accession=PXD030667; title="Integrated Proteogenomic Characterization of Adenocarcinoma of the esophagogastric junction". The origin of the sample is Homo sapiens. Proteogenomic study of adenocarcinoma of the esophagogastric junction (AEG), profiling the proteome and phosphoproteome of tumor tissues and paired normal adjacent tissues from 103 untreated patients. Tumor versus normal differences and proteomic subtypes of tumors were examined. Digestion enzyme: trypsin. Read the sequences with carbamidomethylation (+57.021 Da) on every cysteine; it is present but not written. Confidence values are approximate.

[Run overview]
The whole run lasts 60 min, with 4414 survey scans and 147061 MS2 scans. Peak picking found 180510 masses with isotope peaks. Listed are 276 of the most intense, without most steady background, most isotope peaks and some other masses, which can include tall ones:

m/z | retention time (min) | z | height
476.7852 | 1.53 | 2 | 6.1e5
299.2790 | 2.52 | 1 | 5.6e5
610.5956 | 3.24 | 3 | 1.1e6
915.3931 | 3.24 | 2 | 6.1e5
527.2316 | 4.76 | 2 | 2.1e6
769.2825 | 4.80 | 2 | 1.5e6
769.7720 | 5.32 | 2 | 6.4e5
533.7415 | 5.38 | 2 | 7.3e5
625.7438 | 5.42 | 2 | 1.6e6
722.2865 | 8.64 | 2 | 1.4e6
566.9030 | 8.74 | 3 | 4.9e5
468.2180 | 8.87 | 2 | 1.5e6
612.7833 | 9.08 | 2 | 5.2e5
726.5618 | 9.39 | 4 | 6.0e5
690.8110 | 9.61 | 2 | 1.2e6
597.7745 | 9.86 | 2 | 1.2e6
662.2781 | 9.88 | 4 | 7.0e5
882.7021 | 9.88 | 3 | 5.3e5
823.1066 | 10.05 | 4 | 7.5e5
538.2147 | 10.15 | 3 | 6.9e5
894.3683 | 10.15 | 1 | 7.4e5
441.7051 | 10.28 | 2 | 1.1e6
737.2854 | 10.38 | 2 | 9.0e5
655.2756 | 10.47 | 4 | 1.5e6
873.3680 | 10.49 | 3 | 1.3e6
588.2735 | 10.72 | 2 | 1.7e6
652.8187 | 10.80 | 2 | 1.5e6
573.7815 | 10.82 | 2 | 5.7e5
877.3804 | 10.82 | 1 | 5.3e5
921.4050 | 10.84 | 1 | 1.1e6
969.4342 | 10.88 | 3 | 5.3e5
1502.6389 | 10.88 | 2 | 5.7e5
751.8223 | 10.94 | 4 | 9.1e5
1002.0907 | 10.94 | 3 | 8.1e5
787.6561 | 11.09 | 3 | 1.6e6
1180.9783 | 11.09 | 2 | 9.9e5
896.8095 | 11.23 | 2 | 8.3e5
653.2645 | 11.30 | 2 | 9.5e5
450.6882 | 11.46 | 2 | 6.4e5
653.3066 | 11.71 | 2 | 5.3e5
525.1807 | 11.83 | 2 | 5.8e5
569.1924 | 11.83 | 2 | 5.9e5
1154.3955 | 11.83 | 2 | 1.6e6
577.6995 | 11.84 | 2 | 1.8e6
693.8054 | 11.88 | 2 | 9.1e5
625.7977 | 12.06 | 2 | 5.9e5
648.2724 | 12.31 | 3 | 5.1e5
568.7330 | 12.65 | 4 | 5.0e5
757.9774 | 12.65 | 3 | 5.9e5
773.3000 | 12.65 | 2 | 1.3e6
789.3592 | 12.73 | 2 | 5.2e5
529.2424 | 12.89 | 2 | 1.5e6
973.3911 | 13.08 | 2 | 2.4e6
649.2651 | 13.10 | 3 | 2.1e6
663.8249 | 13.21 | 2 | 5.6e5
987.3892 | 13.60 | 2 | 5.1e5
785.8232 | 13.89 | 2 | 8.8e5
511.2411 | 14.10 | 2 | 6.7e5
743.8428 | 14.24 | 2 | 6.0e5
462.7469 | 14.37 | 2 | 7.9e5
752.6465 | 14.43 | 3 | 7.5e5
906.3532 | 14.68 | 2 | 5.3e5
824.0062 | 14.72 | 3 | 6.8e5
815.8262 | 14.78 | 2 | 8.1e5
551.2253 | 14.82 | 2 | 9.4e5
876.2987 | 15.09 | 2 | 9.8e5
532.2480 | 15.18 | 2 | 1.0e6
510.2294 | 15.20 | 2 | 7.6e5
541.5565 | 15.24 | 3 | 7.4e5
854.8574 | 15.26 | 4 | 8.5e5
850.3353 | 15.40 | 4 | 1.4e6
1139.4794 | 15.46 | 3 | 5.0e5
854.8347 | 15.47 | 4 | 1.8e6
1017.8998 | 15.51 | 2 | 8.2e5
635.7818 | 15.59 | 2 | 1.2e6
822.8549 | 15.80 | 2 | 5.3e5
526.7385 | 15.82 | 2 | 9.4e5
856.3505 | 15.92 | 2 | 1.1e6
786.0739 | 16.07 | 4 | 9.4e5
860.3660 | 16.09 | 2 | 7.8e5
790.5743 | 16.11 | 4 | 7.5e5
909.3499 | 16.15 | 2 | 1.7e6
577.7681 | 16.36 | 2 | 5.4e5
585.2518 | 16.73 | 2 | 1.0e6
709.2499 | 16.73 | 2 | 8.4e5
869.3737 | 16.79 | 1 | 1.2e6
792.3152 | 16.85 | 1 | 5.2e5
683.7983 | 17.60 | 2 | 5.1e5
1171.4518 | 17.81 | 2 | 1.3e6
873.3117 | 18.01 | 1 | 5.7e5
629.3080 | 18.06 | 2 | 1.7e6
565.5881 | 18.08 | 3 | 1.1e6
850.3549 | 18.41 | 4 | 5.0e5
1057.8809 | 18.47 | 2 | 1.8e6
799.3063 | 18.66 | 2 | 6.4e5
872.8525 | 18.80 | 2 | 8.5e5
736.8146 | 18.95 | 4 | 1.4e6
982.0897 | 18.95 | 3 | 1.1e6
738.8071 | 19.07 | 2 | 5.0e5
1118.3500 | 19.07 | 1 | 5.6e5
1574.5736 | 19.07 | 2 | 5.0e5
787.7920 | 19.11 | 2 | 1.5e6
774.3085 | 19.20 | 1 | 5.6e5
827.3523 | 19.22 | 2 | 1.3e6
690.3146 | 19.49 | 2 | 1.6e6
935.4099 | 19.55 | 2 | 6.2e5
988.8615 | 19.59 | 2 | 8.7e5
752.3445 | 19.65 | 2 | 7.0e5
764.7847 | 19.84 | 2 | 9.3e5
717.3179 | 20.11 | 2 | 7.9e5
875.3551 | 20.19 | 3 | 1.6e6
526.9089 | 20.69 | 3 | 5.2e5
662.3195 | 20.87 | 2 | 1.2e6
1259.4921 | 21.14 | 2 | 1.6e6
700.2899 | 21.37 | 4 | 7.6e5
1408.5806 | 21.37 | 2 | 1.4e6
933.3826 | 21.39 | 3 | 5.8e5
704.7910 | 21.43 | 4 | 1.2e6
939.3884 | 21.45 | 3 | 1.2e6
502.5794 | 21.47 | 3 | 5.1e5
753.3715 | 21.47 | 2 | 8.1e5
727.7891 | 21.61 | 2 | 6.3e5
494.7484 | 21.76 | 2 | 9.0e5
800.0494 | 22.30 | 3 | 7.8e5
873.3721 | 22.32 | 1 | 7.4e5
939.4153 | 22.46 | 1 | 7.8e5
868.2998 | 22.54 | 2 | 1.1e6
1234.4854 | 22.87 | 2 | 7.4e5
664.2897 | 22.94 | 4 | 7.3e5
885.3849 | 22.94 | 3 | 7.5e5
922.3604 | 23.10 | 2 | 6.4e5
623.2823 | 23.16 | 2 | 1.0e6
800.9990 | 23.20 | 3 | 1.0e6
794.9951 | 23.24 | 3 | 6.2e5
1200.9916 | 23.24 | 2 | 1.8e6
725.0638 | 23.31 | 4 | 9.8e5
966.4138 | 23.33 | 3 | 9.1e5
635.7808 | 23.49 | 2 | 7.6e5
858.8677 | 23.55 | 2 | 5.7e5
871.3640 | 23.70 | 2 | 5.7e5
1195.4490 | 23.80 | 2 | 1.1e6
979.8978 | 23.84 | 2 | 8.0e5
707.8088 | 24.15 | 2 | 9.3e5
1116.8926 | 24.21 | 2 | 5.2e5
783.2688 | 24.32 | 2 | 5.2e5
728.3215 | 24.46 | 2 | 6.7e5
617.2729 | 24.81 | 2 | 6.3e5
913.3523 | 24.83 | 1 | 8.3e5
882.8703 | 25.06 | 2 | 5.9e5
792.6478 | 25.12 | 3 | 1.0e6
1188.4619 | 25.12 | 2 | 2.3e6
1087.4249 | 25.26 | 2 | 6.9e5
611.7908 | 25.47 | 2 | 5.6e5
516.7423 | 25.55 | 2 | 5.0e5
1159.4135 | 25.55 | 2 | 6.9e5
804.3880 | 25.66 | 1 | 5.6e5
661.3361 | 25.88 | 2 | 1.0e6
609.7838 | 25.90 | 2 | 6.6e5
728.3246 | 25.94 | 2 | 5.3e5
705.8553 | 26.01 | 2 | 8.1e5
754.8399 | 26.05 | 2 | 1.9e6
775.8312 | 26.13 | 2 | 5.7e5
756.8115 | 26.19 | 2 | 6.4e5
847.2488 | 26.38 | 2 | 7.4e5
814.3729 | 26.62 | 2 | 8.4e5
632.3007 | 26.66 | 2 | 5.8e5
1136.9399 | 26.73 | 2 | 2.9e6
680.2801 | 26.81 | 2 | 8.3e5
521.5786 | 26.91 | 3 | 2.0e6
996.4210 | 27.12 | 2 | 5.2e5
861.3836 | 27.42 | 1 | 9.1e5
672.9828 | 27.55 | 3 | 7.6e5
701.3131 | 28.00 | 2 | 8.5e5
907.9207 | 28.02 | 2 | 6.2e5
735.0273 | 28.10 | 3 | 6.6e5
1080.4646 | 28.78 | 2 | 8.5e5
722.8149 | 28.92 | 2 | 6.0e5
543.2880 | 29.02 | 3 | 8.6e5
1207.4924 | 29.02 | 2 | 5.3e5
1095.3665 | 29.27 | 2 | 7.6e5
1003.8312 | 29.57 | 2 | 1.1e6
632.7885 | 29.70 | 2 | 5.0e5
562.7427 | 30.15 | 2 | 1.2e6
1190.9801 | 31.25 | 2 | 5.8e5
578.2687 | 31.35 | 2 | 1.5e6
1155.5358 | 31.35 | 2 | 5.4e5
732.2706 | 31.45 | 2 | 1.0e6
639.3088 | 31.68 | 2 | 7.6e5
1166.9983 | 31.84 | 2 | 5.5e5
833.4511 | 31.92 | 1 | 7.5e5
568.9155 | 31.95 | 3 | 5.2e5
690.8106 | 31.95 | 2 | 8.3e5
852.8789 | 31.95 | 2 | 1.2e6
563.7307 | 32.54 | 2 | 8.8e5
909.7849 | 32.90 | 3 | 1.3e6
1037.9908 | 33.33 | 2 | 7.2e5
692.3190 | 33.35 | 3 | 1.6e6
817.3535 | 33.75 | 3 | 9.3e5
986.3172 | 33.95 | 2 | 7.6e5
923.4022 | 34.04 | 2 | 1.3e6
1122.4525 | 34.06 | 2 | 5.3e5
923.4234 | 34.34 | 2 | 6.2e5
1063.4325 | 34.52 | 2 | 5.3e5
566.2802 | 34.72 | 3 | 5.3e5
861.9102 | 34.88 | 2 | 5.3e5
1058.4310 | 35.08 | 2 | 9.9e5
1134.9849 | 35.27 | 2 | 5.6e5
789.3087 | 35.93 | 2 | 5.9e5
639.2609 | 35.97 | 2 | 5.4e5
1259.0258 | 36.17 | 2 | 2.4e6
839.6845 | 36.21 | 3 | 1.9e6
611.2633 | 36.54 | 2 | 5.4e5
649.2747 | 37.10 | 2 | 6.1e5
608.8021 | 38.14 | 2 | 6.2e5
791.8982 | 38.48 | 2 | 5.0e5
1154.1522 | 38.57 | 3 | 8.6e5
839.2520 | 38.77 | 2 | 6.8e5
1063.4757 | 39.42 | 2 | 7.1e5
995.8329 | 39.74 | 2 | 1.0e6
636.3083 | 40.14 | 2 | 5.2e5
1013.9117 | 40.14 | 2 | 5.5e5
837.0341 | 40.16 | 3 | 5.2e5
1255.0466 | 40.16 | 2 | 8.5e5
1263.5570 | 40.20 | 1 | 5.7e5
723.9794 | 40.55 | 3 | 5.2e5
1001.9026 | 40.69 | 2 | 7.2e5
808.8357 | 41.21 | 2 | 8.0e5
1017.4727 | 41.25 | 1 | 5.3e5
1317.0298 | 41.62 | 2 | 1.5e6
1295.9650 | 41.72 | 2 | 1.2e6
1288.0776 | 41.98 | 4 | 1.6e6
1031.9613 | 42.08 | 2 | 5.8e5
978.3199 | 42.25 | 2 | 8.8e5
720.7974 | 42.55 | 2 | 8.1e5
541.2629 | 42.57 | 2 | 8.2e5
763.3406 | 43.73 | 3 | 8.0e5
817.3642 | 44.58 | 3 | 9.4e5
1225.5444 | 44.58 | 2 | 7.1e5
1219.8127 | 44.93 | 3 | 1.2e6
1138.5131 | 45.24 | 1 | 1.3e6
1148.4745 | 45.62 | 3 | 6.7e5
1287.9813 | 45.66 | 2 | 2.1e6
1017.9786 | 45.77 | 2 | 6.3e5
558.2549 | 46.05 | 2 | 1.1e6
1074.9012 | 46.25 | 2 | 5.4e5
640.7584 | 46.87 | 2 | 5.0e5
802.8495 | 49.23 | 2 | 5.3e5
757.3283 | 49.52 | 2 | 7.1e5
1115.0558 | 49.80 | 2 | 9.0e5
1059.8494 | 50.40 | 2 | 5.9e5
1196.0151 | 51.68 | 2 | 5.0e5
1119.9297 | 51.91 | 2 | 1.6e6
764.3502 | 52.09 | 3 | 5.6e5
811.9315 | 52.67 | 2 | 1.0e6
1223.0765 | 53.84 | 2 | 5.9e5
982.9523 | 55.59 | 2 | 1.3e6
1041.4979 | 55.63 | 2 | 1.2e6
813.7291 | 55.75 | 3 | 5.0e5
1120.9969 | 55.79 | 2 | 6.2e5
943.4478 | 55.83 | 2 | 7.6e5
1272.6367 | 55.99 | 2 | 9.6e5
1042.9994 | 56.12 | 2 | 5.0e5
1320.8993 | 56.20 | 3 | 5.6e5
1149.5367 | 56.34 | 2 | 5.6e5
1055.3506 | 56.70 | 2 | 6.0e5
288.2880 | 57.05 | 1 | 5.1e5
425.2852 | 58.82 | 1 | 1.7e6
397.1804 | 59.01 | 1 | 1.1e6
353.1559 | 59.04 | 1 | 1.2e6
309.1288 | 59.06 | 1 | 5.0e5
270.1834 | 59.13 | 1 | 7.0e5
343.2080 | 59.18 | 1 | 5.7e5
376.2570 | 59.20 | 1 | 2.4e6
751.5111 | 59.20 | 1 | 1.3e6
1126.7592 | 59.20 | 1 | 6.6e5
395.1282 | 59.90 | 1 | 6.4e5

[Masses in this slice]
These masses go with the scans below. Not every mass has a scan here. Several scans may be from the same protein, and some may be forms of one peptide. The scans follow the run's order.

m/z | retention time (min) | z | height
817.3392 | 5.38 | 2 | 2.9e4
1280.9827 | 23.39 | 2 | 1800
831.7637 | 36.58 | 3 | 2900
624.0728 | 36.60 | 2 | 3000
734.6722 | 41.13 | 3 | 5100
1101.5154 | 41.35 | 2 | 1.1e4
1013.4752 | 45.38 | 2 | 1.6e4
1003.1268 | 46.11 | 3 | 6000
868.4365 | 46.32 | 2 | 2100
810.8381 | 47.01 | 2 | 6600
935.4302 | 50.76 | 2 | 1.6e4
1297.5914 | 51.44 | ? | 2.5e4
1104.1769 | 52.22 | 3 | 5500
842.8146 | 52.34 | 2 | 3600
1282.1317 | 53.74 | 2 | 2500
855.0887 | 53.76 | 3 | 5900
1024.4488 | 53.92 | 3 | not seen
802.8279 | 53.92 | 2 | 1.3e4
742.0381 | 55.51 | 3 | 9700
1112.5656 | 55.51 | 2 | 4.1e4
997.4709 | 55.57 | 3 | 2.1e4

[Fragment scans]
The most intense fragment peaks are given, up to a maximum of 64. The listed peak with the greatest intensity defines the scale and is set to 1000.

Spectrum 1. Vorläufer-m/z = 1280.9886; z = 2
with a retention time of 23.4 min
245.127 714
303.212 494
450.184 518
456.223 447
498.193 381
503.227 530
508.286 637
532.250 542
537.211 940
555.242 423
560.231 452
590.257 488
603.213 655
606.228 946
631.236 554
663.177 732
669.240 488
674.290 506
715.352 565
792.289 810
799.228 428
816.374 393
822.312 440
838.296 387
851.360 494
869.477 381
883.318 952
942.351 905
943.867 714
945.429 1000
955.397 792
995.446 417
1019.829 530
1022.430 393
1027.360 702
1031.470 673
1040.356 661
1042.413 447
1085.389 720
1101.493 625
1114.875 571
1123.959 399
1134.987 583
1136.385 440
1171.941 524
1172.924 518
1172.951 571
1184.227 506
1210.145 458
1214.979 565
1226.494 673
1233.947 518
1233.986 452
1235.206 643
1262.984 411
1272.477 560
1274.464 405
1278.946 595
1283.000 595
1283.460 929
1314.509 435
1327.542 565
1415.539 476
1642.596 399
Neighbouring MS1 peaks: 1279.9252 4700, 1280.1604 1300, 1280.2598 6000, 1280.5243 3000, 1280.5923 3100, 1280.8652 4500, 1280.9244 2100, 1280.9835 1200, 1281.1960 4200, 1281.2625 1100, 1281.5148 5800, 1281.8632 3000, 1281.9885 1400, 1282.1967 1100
Explained peaks: 955.40 (y8); 1042.41 (y9); 1171.94 (y24++); 450.18 (b4); 537.21 (b5); 883.32 (b9); 1027.36 (b11); 456.22 (y4-H3PO4); 1031.47 (y10-H3PO4); 606.23 (b6-H2O); 1272.48 (parent-NH3++)
Matches:
- AFCASSGSDSGGSSSSSSSSINS(ph)PDR - 80%
- AFCASSGSDSGGSSSSSSSS(ph)INSPDR - 5%
Localization is not certain.

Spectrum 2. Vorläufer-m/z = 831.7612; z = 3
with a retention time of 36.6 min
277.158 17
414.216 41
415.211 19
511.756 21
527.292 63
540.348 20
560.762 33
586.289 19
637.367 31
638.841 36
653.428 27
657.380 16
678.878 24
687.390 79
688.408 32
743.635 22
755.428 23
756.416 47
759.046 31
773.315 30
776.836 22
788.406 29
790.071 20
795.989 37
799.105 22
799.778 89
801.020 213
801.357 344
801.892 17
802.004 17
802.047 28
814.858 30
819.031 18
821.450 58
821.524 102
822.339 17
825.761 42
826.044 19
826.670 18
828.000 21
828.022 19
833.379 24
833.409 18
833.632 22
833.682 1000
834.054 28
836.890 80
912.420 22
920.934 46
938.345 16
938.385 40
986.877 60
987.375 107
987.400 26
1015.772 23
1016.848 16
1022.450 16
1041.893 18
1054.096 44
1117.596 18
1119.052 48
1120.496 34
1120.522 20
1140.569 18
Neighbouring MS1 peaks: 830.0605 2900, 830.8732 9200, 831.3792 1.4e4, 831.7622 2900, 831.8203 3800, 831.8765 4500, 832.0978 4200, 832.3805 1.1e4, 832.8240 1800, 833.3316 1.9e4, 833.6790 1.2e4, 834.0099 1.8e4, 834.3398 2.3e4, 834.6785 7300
Explained peaks: 755.43 (y7); 1120.52 (y10); 560.76 (y10++); 836.89 (y16++); 920.93 (y18++); 1119.05 (y22++); 540.35 (b5); 653.43 (b6); 821.52 (b8); 687.39 (b14++); 912.42 (y18-NH3++); 678.88 (b14-NH3++); 799.11 (parent-H3PO4+++); 825.76 (parent-H2O+++)
Matches:
- KKPSVLPAPPEGATPTS(ph)PVGHFAK - 80%
- KKPSVLPAPPEGATPT(ph)SPVGHFAK - 5%
Localization is not certain.

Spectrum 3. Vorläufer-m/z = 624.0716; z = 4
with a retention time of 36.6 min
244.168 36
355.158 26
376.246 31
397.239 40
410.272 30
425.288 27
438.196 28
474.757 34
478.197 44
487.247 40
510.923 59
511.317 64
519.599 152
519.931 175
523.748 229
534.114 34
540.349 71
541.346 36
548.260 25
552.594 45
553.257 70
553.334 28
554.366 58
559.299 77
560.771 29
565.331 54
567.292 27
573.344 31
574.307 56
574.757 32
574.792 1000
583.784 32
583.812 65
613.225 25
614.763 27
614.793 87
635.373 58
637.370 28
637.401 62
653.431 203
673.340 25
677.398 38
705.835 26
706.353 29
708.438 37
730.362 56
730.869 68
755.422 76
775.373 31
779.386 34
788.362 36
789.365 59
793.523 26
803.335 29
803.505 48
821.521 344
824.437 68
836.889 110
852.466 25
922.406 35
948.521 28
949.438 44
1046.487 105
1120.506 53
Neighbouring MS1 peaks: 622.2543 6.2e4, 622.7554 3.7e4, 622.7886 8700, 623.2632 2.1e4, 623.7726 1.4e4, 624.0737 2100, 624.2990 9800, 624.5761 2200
Explained peaks: 559.30 (y5); 755.42 (y7); 922.41 (y8); 1120.51 (y10); 560.77 (y10++); 788.36 (y15++); 836.89 (y16++); 540.35 (b5); 653.43 (b6); 821.52 (b8); 824.44 (y8-H3PO4); 803.51 (b8-H2O); 793.52 (a8); 355.16 (int. PEGA); 553.26 (int. PPEGAT); 565.33 (int. PSVLPA)
Matches:
- KKPSVLPAPPEGATPTS(ph)PVGHFAK - 90%

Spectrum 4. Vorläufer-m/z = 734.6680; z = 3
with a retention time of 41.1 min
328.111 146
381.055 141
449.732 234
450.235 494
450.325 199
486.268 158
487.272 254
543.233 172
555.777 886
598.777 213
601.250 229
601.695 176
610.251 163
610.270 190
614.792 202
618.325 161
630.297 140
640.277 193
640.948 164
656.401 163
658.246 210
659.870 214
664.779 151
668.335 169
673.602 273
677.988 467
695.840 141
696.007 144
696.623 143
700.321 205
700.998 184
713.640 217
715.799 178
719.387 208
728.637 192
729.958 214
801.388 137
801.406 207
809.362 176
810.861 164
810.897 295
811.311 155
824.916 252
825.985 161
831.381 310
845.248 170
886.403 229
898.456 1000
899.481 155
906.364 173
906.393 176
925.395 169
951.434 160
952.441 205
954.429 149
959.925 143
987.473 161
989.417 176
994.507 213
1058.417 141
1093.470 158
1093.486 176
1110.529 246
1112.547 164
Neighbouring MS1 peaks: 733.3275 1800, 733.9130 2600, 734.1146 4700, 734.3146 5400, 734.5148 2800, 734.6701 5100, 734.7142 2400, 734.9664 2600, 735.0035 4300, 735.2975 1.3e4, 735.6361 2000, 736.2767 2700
Explained peaks: 486.27 (y4); 801.41 (y7); 898.46 (y8); 449.73 (y8++); 1110.53 (y10); 555.78 (y10++); 906.39 (b8); 640.28 (y12-NH3++); 994.51 (b10-H3PO4); 695.84 (b14-H3PO4++); 328.11 (int. DPD)
Matches:
- S(ph)STRPPSIADPDPSDLPVDR - 30%
- SS(ph)TRPPSIADPDPSDLPVDR - 25%
- SSTRPPS(ph)IADPDPSDLPVDR - 25%
- SST(ph)RPPSIADPDPSDLPVDR - 10%
Localization is not certain.

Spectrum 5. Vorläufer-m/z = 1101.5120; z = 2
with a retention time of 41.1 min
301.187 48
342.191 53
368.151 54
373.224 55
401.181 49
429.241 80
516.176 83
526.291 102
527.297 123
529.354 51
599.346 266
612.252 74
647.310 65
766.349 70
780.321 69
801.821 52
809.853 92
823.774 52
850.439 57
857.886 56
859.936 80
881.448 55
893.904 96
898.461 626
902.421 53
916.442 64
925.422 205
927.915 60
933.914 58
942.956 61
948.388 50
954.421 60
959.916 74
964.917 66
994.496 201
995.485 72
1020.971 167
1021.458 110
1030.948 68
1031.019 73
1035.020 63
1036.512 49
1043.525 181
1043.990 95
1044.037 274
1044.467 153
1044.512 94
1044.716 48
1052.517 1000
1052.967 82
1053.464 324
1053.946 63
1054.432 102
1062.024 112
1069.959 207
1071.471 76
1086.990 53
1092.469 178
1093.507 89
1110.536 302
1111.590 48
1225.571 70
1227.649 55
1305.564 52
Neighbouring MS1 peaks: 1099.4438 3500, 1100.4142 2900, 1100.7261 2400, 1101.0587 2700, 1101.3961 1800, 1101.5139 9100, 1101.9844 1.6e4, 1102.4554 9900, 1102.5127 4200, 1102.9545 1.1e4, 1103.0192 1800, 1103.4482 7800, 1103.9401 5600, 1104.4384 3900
Explained peaks: 599.35 (y5); 898.46 (y8); 1110.54 (y10); 1225.57 (y11); 1092.47 (b10); 881.45 (y8-NH3); 995.49 (y9-H2O); 1093.51 (y10-NH3); 994.50 (b10-H3PO4); 1052.52 (parent-H3PO4++)
Matches:
- S(ph)STRPPSIADPDPSDLPVDR - 20%
- SSTRPPS(ph)IADPDPSDLPVDR - 20%
- SS(ph)TRPPSIADPDPSDLPVDR - 10%
- SST(ph)RPPSIADPDPSDLPVDR - 5%
Localization is not certain.

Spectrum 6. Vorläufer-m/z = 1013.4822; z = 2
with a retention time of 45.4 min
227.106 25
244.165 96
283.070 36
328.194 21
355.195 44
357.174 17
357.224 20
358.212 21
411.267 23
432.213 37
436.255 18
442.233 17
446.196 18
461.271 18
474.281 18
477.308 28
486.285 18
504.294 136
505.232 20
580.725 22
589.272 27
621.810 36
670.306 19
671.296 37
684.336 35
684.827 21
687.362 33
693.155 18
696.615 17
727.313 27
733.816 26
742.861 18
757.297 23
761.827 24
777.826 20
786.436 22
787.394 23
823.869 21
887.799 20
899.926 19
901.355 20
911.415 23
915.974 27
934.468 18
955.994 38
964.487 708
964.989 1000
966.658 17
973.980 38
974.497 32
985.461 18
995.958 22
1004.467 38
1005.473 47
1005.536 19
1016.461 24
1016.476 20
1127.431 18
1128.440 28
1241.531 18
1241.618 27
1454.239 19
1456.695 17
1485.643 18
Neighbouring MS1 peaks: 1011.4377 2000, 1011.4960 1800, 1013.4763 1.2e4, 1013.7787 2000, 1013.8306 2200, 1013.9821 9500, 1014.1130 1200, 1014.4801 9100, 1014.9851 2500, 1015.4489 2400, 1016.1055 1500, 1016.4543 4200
Explained peaks: 244.17 (y2); 687.36 (y7); 786.44 (y8); 761.83 (y14++); 357.22 (b3); 504.29 (b4); 1127.43 (b9); 670.31 (b11++); 355.20 (y3-H2O); 486.29 (b4-H2O); 1241.62 (b11-H3PO4); 733.82 (b13-NH3++); 1456.70 (b14-H3PO4); 964.49 (parent-H3PO4++); 1004.47 (parent-H2O++); 357.17 (int. GAVE); 964.99 (parent-H3PO4++ isotope)
Matches:
- RVTFPS(ph)DEDIVSGAVEPK - 90%

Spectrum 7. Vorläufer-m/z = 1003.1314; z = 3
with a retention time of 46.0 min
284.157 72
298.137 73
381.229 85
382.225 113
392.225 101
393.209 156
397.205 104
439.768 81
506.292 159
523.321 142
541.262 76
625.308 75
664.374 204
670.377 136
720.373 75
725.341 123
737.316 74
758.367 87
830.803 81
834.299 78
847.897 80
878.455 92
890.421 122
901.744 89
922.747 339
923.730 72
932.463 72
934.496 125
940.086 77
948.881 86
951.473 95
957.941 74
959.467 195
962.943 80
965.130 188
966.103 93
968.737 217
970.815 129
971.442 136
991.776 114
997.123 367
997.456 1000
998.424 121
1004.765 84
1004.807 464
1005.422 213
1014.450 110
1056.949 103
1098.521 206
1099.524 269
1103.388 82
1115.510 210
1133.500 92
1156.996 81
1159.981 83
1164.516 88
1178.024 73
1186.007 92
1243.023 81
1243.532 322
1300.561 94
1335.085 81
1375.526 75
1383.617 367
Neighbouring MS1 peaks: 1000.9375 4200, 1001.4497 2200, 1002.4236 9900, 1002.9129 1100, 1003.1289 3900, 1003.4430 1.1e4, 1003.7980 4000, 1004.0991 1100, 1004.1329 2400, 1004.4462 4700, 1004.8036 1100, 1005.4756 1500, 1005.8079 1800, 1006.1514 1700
Explained peaks: 381.23 (y3); 664.37 (y6); 758.37 (y14++); 1056.95 (y19++); 1157.00 (y21++); 1243.02 (y23++); 1335.09 (y25++); 1383.62 (y26++); 922.75 (y26+++); 523.32 (b5); 1099.52 (b11); 392.23 (b4-H2O); 393.21 (b4-NH3); 506.29 (b5-NH3); 878.46 (b9-NH3); 997.12 (parent-H2O+++); 997.46 (parent-NH3+++); 284.16 (int. PVS); 298.14 (int. EAP); 397.21 (int. PALD); 541.26 (int. PALDGS)
Matches:
- QLPALDGSLM(ox)GPES(ph)PPAQEEEAPVSPHK - 90%

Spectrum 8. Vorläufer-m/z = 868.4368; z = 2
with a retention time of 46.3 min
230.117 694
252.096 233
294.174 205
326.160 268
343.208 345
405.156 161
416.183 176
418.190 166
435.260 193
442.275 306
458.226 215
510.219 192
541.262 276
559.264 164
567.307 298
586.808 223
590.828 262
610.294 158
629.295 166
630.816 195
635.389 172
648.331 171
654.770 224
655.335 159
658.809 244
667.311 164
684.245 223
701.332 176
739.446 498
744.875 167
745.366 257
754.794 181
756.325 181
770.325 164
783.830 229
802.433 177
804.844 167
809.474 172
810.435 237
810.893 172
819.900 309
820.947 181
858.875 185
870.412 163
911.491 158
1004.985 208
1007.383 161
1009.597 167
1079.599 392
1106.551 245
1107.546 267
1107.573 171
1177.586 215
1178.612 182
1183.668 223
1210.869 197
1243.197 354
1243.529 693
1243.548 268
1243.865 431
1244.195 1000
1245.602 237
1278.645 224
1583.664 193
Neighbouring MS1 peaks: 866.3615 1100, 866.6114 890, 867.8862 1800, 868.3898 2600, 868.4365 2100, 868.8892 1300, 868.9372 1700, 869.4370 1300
Explained peaks: 343.21 (y3); 442.28 (y4); 739.45 (y7); 1106.55 (y10); 1177.59 (y11); 1278.65 (y12); 230.12 (b3); 458.23 (b5); 559.26 (b6); 1079.60 (y11-H3PO4); 590.83 (y12-H3PO4++); 630.82 (y12-H2O++); 744.88 (y14-H2O++); 745.37 (y14-NH3++); 541.26 (b6-H2O); 1107.55 (y10 isotope)
Matches:
- SAAVETASLS(ph)PSLVPAR - 70%
- SAAVETAS(ph)LSPSLVPAR - 20%
Localization is not certain.

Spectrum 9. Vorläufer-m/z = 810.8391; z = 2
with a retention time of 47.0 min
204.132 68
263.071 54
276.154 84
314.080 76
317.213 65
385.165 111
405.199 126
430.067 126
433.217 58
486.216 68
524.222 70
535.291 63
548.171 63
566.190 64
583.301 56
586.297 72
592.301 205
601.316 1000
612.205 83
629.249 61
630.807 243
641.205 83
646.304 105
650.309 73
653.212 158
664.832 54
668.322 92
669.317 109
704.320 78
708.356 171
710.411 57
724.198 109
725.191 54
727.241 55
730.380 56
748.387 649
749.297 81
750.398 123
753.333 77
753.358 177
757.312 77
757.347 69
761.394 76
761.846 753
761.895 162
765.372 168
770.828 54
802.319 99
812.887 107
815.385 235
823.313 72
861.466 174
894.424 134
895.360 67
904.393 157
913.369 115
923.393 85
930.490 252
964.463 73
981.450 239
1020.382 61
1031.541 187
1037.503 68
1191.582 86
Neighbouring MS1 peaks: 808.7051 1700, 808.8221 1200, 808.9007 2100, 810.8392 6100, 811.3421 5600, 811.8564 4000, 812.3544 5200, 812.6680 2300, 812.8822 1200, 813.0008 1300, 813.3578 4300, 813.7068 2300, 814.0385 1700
Explained peaks: 204.13 (y2); 317.21 (y3); 535.29 (y5); 765.37 (y7); 894.42 (y8); 981.45 (y9); 1191.58 (y11); 263.07 (b2); 430.07 (b3); 727.24 (b6); 630.81 (y12-H3PO4++); 704.32 (y13-H3PO4++); 629.25 (b6-H3PO4); 761.85 (parent-H3PO4++); 802.32 (parent-NH3++)
Matches:
- DM(ox)S(ph)PLSETEM(ox)ALGK - 90%

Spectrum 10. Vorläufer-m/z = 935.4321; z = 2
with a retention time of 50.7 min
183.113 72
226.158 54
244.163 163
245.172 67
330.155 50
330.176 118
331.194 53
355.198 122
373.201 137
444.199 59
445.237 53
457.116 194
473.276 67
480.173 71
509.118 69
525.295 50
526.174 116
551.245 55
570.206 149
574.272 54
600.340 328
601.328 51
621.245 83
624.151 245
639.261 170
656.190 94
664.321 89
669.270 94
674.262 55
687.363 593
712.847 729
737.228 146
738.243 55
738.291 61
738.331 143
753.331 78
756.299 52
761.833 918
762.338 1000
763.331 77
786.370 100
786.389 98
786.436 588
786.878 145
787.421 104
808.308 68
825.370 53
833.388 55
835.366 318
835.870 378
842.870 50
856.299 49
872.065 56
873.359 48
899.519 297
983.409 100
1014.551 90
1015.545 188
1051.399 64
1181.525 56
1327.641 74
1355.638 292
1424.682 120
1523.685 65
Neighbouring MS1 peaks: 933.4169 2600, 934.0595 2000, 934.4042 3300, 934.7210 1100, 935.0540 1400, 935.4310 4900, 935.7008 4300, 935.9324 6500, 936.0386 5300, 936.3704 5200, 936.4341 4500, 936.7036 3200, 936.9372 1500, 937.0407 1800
Relative to scan 6, this peptide measures about 156.10 Da lighter. Shared peaks include that scan's y2, y7, y8 and y14++.
Explained peaks: 244.16 (y2); 373.20 (y3); 600.34 (y6); 687.36 (y7); 786.44 (y8); 899.52 (y9); 1014.55 (y10); 761.83 (y14++); 835.37 (y15++); 445.24 (b4); 856.30 (b7); 355.20 (y3-H2O); 525.30 (y5-H2O); 1327.64 (y13-H3PO4); 664.32 (y13-H3PO4++); 1424.68 (y14-H3PO4); 712.85 (y14-H3PO4++); 753.33 (y14-NH3++); 786.39 (y15-H3PO4++); 183.11 (b2-H2O); 330.18 (b3-H2O); 873.36 (b8-H3PO4); 624.15 (int. PS(ph)DED); 762.34 (y14++ isotope); 835.87 (y15++ isotope)
Matches:
- VTFPS(ph)DEDIVSGAVEPK - 99%

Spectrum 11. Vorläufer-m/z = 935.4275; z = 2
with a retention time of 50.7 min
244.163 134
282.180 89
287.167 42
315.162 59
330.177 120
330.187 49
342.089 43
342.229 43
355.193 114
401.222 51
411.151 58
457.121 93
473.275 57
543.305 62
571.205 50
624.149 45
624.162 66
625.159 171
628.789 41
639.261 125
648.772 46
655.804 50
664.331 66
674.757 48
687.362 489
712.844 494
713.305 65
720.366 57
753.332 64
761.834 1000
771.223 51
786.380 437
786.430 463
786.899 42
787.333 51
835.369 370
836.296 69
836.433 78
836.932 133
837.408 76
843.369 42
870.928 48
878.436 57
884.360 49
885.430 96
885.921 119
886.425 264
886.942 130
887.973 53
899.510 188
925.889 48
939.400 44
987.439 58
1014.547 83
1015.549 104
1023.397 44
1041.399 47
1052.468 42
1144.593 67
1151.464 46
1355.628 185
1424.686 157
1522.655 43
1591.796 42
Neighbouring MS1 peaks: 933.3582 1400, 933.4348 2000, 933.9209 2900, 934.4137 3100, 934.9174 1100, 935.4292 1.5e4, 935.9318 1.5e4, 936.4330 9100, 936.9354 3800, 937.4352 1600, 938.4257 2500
Same precursor as scan 10 and at about the same time. The peaks in common include that scan's y2, y7, y8, y9, y10, y14++ and y15++.
Explained peaks: 244.16 (y2); 543.31 (y5); 687.36 (y7); 786.43 (y8); 899.51 (y9); 1014.55 (y10); 713.31 (y13++); 1522.66 (y14); 761.83 (y14++); 835.37 (y15++); 355.19 (y3-H2O); 1424.69 (y14-H3PO4); 712.84 (y14-H3PO4++); 753.33 (y14-NH3++); 786.38 (y15-H3PO4++); 330.18 (b3-H2O); 886.43 (parent-H3PO4++); 315.16 (int. VSGA); 624.15 (int. PS(ph)DED); 1015.55 (y10 isotope)
Matches:
- VTFPS(ph)DEDIVSGAVEPK - 99%

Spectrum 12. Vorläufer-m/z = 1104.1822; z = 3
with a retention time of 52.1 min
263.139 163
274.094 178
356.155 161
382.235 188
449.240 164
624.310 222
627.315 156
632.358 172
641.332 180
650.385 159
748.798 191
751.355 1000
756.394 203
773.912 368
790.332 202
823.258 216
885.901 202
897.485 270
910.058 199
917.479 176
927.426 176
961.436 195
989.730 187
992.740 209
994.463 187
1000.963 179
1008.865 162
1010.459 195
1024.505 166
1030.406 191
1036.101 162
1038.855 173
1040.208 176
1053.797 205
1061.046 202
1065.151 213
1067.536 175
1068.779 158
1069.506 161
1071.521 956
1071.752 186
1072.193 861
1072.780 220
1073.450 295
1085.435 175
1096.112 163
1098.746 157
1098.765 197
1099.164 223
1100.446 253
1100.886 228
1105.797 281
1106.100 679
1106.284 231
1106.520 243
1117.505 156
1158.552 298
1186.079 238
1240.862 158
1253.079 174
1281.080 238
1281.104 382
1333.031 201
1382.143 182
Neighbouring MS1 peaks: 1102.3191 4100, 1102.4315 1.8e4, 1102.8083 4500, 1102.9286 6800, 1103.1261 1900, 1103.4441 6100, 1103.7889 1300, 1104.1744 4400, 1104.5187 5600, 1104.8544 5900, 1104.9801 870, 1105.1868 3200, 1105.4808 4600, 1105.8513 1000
Explained peaks: 897.49 (y9); 449.24 (y9++); 641.33 (y13++); 773.91 (y16++); 751.36 (b8); 994.46 (y20-NH3++); 1071.52 (parent-H3PO4+++)
Matches:
- AEPPASPTPPS(ph)PPPPPS(ph)PPASPSLPPAGAIDTR - 35%

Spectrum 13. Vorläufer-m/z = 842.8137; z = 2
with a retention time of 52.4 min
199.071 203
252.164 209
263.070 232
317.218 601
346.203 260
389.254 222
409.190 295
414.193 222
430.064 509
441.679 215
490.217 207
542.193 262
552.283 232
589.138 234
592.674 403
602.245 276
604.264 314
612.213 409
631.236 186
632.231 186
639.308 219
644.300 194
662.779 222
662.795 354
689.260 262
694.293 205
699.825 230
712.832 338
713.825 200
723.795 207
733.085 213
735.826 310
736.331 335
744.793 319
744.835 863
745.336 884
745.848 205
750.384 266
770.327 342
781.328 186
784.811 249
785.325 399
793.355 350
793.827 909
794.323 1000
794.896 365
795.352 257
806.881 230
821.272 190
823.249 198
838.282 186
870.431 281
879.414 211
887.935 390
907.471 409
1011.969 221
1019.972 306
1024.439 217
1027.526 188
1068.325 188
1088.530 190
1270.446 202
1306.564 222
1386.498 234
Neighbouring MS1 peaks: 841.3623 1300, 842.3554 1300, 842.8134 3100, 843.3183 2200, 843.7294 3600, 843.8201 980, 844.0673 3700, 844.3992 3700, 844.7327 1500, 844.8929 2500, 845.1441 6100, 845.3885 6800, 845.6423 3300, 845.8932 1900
Relative to scan 9, this peptide measures about 63.95 Da heavier. Shared peaks include that scan's b2, b3 and y3.
Explained peaks: 317.22 (y3); 263.07 (b2); 430.06 (b3); 662.80 (y12-H3PO4++); 199.07 (b2-CH4SO); 838.28 (b7-H3PO4); 1270.45 (b11-H3PO4); 793.83 (parent-H3PO4++); 794.32 (parent-H3PO4++ isotope)
Matches:
- DM(ox)S(ph)PLS(ph)ETEMALGK - 70%
- DM(ox)S(ph)PLSET(ph)EMALGK - 20%
Localization is not certain.

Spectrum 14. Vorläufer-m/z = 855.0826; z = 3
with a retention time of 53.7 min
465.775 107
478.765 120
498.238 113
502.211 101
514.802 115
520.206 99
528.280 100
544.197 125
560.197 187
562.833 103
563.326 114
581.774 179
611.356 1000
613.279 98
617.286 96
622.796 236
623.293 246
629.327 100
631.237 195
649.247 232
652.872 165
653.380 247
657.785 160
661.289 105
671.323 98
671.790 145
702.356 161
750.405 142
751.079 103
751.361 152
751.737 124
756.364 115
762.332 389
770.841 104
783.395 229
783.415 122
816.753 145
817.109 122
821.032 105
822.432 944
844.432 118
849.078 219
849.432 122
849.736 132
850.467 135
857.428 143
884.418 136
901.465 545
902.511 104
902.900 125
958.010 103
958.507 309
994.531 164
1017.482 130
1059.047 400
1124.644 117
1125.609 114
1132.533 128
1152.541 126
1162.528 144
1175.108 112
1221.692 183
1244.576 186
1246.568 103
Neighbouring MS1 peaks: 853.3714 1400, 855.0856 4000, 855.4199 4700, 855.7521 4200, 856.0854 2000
Explained peaks: 465.78 (y8++); 1124.64 (y10); 562.83 (y10++); 1221.69 (y11); 611.36 (y11++); 901.47 (y16++); 958.01 (y17++); 1059.05 (y19++); 649.25 (b6); 762.33 (b7); 671.79 (b12++); 1152.54 (b21++); 652.87 (y12-H3PO4++); 560.20 (b5-H2O); 631.24 (b6-H2O); 1244.58 (b12-H3PO4); 622.80 (b12-H3PO4++); 671.32 (b13-H3PO4++); 822.43 (parent-H3PO4+++); 849.08 (parent-H2O+++); 849.43 (parent-NH3+++); 623.29 (b12-H3PO4++ isotope)
Matches:
- SETEMALGKDVT(ph)PPPETEVVLIK - 90%

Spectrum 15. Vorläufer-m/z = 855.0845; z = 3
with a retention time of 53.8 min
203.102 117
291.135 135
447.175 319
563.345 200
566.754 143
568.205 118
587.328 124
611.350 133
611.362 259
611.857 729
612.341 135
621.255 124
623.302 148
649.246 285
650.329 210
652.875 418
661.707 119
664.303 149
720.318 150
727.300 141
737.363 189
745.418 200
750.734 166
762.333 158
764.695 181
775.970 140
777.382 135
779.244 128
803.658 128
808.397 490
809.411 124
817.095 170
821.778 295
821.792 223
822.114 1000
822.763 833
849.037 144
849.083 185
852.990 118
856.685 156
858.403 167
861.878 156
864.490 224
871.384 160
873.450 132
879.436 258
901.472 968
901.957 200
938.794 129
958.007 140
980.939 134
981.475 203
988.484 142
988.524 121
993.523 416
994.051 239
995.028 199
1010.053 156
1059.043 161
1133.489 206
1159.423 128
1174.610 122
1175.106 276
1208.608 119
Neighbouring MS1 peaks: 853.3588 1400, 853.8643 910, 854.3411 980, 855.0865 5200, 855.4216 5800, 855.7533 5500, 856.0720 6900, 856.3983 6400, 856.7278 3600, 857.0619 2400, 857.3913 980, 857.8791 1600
Explained peaks: 611.36 (y11++); 901.47 (y16++); 958.01 (y17++); 993.52 (y18++); 1059.04 (y19++); 447.18 (b4); 649.25 (b6); 762.33 (b7); 720.32 (b13++); 652.88 (y12-H3PO4++); 1010.05 (y19-H3PO4++); 621.26 (a6); 849.08 (parent-H2O+++)
Matches:
- SETEMALGKDVT(ph)PPPETEVVLIK - 30%

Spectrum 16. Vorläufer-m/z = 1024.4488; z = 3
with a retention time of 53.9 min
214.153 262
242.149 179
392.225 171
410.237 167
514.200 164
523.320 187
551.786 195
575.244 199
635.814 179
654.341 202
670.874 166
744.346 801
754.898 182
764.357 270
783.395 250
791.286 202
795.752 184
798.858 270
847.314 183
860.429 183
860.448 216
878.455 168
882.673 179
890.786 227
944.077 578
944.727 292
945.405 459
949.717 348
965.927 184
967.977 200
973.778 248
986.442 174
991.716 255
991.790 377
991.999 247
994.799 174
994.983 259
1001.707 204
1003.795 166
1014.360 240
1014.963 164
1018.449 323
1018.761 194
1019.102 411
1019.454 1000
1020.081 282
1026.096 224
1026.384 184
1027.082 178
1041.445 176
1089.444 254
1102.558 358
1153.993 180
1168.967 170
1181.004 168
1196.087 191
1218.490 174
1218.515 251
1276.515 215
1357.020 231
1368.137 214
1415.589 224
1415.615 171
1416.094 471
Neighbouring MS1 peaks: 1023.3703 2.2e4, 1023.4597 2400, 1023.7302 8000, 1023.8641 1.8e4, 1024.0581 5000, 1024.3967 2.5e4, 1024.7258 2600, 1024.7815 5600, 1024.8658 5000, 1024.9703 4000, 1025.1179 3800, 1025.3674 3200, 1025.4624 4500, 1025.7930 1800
Relative to scan 7, this peptide measures about 63.95 Da heavier. The peaks in common include that scan's b5. Shifted by that mass, divided by the ion's charge: scan 7's y26++ to 1415.62, y26+++ to 944.08.
Explained peaks: 744.35 (y6); 1415.62 (y26++); 944.08 (y26+++); 242.15 (b2); 410.24 (b4); 523.32 (b5); 392.23 (b4-H2O); 878.46 (b9-NH3); 214.15 (a2); 991.79 (parent-H3PO4+++); 1018.45 (parent-H2O+++); 1018.76 (parent-NH3+++); 1019.10 (parent-NH3+++ isotope)
Matches:
- QLPALDGSLMGPES(ph)PPAQEEEAPVS(ph)PHK - 55%

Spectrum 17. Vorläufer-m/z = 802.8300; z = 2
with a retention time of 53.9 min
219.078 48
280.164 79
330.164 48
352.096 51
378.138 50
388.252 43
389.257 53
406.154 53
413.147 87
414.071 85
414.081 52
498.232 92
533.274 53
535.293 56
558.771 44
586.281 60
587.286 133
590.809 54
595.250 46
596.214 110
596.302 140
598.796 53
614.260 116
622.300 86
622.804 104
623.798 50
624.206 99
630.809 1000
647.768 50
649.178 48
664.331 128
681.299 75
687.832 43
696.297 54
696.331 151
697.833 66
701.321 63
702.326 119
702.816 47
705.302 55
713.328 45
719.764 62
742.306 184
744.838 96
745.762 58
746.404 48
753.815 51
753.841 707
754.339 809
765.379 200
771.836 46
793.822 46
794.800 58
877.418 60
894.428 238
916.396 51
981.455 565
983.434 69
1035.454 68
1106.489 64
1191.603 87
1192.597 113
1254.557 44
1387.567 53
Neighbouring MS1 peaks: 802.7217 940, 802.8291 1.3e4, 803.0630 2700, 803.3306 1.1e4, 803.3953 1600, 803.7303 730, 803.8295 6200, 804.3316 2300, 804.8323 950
Against scan 9, this peptide measures about 16.02 Da lighter. Recurring here: that scan's y5, y7, y8, y9 and y11.
Explained peaks: 388.25 (y4); 535.29 (y5); 664.33 (y6); 765.38 (y7); 894.43 (y8); 981.46 (y9); 1191.60 (y11); 596.30 (y11++); 414.07 (b3); 624.21 (b5); 587.29 (y11-H2O++); 630.81 (y12-H3PO4++); 696.33 (y13-H3PO4++); 413.15 (b4-H3PO4); 742.31 (b7-H3PO4); 219.08 (a2); 596.21 (a5); 753.84 (parent-H3PO4++); 793.82 (parent-H2O++); 330.16 (int. LSE); 754.34 (parent-H3PO4++ isotope); 1192.60 (y11 isotope)
Matches:
- DMS(ph)PLSETEM(ox)ALGK - 99%

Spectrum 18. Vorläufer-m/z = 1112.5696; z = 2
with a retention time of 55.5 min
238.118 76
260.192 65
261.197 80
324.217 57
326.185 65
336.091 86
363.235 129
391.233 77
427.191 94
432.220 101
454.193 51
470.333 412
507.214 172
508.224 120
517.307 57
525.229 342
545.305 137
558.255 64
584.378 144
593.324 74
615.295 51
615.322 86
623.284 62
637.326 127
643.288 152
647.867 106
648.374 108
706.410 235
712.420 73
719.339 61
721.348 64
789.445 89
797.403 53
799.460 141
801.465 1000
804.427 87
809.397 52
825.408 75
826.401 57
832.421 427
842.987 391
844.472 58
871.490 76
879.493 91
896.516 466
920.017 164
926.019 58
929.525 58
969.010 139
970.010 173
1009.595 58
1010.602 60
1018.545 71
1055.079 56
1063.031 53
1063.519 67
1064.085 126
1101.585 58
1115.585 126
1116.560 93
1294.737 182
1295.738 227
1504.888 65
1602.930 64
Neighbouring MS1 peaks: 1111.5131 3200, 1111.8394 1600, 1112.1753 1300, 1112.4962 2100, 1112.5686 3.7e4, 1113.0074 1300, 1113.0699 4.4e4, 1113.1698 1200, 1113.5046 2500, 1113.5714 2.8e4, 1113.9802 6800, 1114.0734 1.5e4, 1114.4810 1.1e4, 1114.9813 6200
Explained peaks: 260.19 (y2); 470.33 (y4); 584.38 (y5); 799.46 (y7); 896.52 (y8); 1009.60 (y9); 1294.74 (y12); 647.87 (y12++); 1504.89 (y14); 801.47 (y15++); 969.01 (y18++); 879.49 (y8-NH3); 842.99 (y16-H3PO4++); 871.49 (y17-H3PO4++); 920.02 (y18-H3PO4++); 525.23 (b6-H3PO4); 719.34 (b8-H3PO4); 832.42 (b9-H3PO4); 427.19 (int. PSQN); 593.32 (int. PPLPTS); 637.33 (int. PSQNPI); 643.29 (int. PGT(ph)PPL); 648.37 (y12++ isotope); 1010.60 (y9 isotope); 1295.74 (y12 isotope)
Matches:
- ASEPGT(ph)PPLPTSLPSQNPILK - 99%

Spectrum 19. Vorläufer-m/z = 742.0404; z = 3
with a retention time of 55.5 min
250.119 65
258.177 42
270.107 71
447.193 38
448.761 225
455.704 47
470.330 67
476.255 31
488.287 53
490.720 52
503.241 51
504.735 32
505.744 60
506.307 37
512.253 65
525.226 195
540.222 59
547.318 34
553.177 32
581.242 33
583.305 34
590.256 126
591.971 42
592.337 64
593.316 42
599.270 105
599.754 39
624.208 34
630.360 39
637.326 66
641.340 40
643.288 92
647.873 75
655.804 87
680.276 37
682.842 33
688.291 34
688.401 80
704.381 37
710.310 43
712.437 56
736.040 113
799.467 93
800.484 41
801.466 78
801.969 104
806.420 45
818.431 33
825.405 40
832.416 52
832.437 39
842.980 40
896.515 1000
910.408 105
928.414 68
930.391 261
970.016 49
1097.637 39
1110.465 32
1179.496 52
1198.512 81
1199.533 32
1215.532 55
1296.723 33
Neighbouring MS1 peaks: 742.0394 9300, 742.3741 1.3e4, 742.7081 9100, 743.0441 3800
Same neutral mass as scan 18, in a different charge state and at about the same time. Recurring here: scan 18's y4, y7, y8, y12++ and y15++.
Explained peaks: 470.33 (y4); 712.44 (y6); 799.47 (y7); 896.52 (y8); 448.76 (y8++); 647.87 (y12++); 801.47 (y15++); 930.39 (b9); 1215.53 (b12); 842.98 (y16-H3PO4++); 270.11 (b3-H2O); 525.23 (b6-H3PO4); 832.42 (b9-H3PO4); 1110.47 (b11-H2O); 736.04 (parent-H2O+++); 583.31 (int. PTSLPS); 637.33 (int. PSQNPI); 643.29 (int. PGT(ph)PPL); 801.97 (y15++ isotope)
Matches:
- ASEPGT(ph)PPLPTSLPSQNPILK - 85%
- AS(ph)EPGTPPLPTSLPSQNPILK - 5%
Localization is not certain.

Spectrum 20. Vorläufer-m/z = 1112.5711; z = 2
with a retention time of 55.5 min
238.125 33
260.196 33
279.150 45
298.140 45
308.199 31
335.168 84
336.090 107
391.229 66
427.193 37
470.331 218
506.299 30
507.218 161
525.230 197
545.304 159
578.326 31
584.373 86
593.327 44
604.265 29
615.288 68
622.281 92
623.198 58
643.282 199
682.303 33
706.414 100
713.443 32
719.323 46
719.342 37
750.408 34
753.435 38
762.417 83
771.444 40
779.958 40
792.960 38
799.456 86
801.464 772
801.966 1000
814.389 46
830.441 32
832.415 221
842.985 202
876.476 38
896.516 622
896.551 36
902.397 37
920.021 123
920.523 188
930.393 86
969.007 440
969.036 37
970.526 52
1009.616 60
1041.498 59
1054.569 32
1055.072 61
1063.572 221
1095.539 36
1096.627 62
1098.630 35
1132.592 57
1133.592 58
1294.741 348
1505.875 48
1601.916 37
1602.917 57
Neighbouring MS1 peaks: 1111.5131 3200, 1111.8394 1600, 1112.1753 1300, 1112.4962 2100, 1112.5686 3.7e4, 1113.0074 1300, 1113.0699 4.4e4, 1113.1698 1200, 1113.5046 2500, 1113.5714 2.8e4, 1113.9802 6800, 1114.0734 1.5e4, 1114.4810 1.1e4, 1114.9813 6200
The same precursor as scan 18 and at about the same time. Recurring here: scan 18's y2, y4, y5, y7, y8, y12, y15++ and y18++.
Explained peaks: 260.20 (y2); 470.33 (y4); 584.37 (y5); 799.46 (y7); 896.52 (y8); 1096.63 (y10); 1294.74 (y12); 1601.92 (y15); 801.46 (y15++); 969.01 (y18++); 623.20 (b6); 930.39 (b9); 792.96 (y15-NH3++); 842.99 (y16-H3PO4++); 920.02 (y18-H3PO4++); 525.23 (b6-H3PO4); 622.28 (b7-H3PO4); 832.42 (b9-H3PO4); 902.40 (a9); 1063.57 (parent-H3PO4++); 427.19 (int. PSQN); 593.33 (int. PPLPTS); 643.28 (int. PGT(ph)PPL); 801.97 (y15++ isotope); 920.52 (y18-H3PO4++ isotope); 1602.92 (y15 isotope)
Matches:
- ASEPGT(ph)PPLPTSLPSQNPILK - 99%

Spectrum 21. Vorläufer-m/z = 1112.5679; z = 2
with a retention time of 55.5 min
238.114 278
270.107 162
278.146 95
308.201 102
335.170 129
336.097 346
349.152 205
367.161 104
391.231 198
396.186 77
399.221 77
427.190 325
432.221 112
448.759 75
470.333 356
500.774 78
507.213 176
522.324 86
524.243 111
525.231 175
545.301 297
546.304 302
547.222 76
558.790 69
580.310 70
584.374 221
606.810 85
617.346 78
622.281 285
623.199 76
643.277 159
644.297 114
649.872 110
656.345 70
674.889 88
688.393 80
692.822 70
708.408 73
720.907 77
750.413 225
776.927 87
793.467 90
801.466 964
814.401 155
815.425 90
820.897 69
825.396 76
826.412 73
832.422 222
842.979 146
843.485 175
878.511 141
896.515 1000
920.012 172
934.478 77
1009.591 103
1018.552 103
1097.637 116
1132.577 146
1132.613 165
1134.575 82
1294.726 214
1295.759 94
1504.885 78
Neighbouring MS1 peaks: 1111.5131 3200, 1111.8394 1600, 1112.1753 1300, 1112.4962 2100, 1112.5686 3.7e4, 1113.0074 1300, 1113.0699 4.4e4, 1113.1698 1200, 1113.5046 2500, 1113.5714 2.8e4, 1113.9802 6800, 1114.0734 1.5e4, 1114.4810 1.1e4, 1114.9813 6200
The same precursor as scan 18 and at about the same time. Recurring here: that scan's y4, y5, y8, y9, y12, y14 and y15++.
Explained peaks: 470.33 (y4); 584.37 (y5); 896.52 (y8); 1009.59 (y9); 1294.73 (y12); 1504.89 (y14); 801.47 (y15++); 623.20 (b6); 878.51 (y8-H2O); 842.98 (y16-H3PO4++); 920.01 (y18-H3PO4++); 270.11 (b3-H2O); 367.16 (b4-H2O); 525.23 (b6-H3PO4); 622.28 (b7-H3PO4); 832.42 (b9-H3PO4); 336.10 (int. PGT(ph)); 399.22 (int. LPTS); 427.19 (int. PSQN); 524.24 (int. PSQNP); 643.28 (int. PGT(ph)PPL); 843.49 (y16-H3PO4++ isotope)
Matches:
- ASEPGT(ph)PPLPTSLPSQNPILK - 85%

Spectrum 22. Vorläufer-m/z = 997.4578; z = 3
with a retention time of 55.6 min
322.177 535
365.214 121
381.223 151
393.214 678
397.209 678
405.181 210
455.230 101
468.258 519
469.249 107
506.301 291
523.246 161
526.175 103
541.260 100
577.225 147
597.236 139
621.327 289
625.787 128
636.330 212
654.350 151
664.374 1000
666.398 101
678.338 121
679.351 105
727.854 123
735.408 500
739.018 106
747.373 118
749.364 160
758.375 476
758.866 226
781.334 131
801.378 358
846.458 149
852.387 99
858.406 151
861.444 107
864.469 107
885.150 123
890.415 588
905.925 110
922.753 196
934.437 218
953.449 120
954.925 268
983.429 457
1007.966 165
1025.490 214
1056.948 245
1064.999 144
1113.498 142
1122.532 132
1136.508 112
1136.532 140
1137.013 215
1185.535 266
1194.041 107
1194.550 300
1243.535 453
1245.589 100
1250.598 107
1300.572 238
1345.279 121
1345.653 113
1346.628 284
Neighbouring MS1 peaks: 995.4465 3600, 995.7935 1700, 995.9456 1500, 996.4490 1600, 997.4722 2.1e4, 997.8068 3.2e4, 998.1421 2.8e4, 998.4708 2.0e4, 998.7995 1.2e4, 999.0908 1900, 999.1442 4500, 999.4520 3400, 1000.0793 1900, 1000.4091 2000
Compared with scan 7, the neutral mass is about 17.02 Da lighter. Recurring here: that scan's y3, y6, y14++, y19++ and y26+++. Shifted by that mass: scan 7's b5 to 506.30.
Explained peaks: 381.22 (y3); 468.26 (y4); 664.37 (y6); 735.41 (y7); 864.47 (y8); 1122.53 (y10); 1250.60 (y11); 758.38 (y14++); 954.93 (y17++); 983.43 (y18++); 1056.95 (y19++); 1113.50 (y20++); 1185.54 (y22++); 922.75 (y26+++); 322.18 (b3); 393.21 (b4); 506.30 (b5); 621.33 (b6); 678.34 (b7); 1025.49 (b10); 846.46 (y8-H2O); 749.36 (y14-H2O++); 905.93 (y17-H3PO4++); 934.44 (y18-H3PO4++); 1007.97 (y19-H3PO4++); 1136.53 (y22-H3PO4++); 1194.04 (y23-H3PO4++); 747.37 (b8-H2O); 861.44 (b9-NH3); 397.21 (int. PALD); 405.18 (int. GSLM(ox)); 541.26 (int. PALDGS)
Matches:
- (pyro)-QLPALDGSLM(ox)GPES(ph)PPAQEEEAPVSPHK - 99%

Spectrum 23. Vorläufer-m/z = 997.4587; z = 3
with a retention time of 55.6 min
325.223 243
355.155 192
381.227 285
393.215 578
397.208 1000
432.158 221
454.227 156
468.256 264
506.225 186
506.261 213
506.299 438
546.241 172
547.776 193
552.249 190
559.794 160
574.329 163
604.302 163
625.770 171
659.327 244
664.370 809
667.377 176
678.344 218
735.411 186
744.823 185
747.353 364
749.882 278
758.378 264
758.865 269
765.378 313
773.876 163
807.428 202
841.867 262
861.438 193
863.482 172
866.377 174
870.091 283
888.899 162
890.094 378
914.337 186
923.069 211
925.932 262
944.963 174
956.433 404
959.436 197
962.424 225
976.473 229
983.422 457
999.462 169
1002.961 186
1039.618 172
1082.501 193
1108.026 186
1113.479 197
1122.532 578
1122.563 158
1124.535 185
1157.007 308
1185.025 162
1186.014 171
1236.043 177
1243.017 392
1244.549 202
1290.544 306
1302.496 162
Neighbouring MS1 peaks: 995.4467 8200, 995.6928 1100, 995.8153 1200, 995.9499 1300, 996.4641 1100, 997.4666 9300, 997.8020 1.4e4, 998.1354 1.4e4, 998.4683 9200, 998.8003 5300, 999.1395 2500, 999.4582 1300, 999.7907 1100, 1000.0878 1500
The same precursor as scan 22 and at about the same time. Recurring here: that scan's y3, y4, y6, y7, y10, y14++, y18++ and y20++.
Explained peaks: 381.23 (y3); 468.26 (y4); 664.37 (y6); 735.41 (y7); 1122.53 (y10); 758.38 (y14++); 841.87 (y15++); 983.42 (y18++); 1113.48 (y20++); 1157.01 (y21++); 1243.02 (y23++); 393.22 (b4); 506.30 (b5); 678.34 (b7); 765.38 (b8); 1082.50 (b11); 976.47 (y9-NH3); 1108.03 (y21-H3PO4++); 604.30 (b6-NH3); 747.35 (b8-H2O); 861.44 (b9-NH3); 397.21 (int. PALD); 454.23 (int. PALDG)
Matches:
- (pyro)-QLPALDGSLM(ox)GPES(ph)PPAQEEEAPVSPHK - 90%

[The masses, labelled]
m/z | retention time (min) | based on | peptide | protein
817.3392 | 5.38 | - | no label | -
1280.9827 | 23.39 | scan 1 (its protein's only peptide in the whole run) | AFCASSGSDSGGSSSSSSSSINS(ph)PDR (site uncertain) | VCF1 (rests on one peptide)
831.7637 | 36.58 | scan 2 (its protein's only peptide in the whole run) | KKPSVLPAPPEGATPTS(ph)PVGHFAK (site uncertain) | FOXO4 (rests on one peptide)
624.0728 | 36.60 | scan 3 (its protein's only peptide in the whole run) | KKPSVLPAPPEGATPTS(ph)PVGHFAK | FOXO4 (rests on one peptide)
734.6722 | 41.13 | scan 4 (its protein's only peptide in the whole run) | S(ph)STRPPSIADPDPSDLPVDR (site uncertain) | WBP1L (rests on one peptide)
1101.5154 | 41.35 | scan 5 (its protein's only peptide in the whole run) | S(ph)STRPPSIADPDPSDLPVDR (only a guess) | WBP1L, if the peptide is right (rests on one peptide)
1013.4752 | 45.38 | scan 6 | RVTFPS(ph)DEDIVSGAVEPK | PPP1R37
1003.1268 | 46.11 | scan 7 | QLPALDGSLM(ox)GPES(ph)PPAQEEEAPVSPHK | KRI1
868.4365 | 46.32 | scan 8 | SAAVETASLS(ph)PSLVPAR (site uncertain) | CLEC16A
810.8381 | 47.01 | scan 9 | DM(ox)S(ph)PLSETEM(ox)ALGK | MAP4
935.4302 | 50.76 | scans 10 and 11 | VTFPS(ph)DEDIVSGAVEPK | PPP1R37
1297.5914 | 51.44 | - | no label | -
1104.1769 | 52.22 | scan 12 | AEPPASPTPPS(ph)PPPPPS(ph)PPASPSLPPAGAIDTR (only a guess) | PPP1R37, if the peptide is right
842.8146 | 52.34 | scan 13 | DM(ox)S(ph)PLS(ph)ETEMALGK (site uncertain) | MAP4
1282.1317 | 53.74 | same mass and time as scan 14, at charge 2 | SETEMALGKDVT(ph)PPPETEVVLIK | MAP4
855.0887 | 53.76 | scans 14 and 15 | SETEMALGKDVT(ph)PPPETEVVLIK | MAP4
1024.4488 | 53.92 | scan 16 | QLPALDGSLMGPES(ph)PPAQEEEAPVS(ph)PHK (uncertain) | KRI1, if the peptide is right
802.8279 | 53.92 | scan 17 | DMS(ph)PLSETEM(ox)ALGK | MAP4
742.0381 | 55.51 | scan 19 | ASEPGT(ph)PPLPTSLPSQNPILK (site uncertain) | SRRT
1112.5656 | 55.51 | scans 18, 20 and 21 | ASEPGT(ph)PPLPTSLPSQNPILK | SRRT
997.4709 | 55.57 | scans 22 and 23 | (pyro)-QLPALDGSLM(ox)GPES(ph)PPAQEEEAPVSPHK | KRI1

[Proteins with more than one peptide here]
- Scans 6, 10 and 11: 2 peptides of Protein phosphatase 1 regulatory subunit 37 (PPP1R37, O75864). These scans cover residues 45-62 of its 691 residues. Scan 12 may belong here too.
- Scans 9, 13, 14 and 17: 2 peptides of Microtubule-associated protein 4 (MAP4, P27816). These scans cover residues 505-532 of its 1152 residues. Scan 15 may belong here too.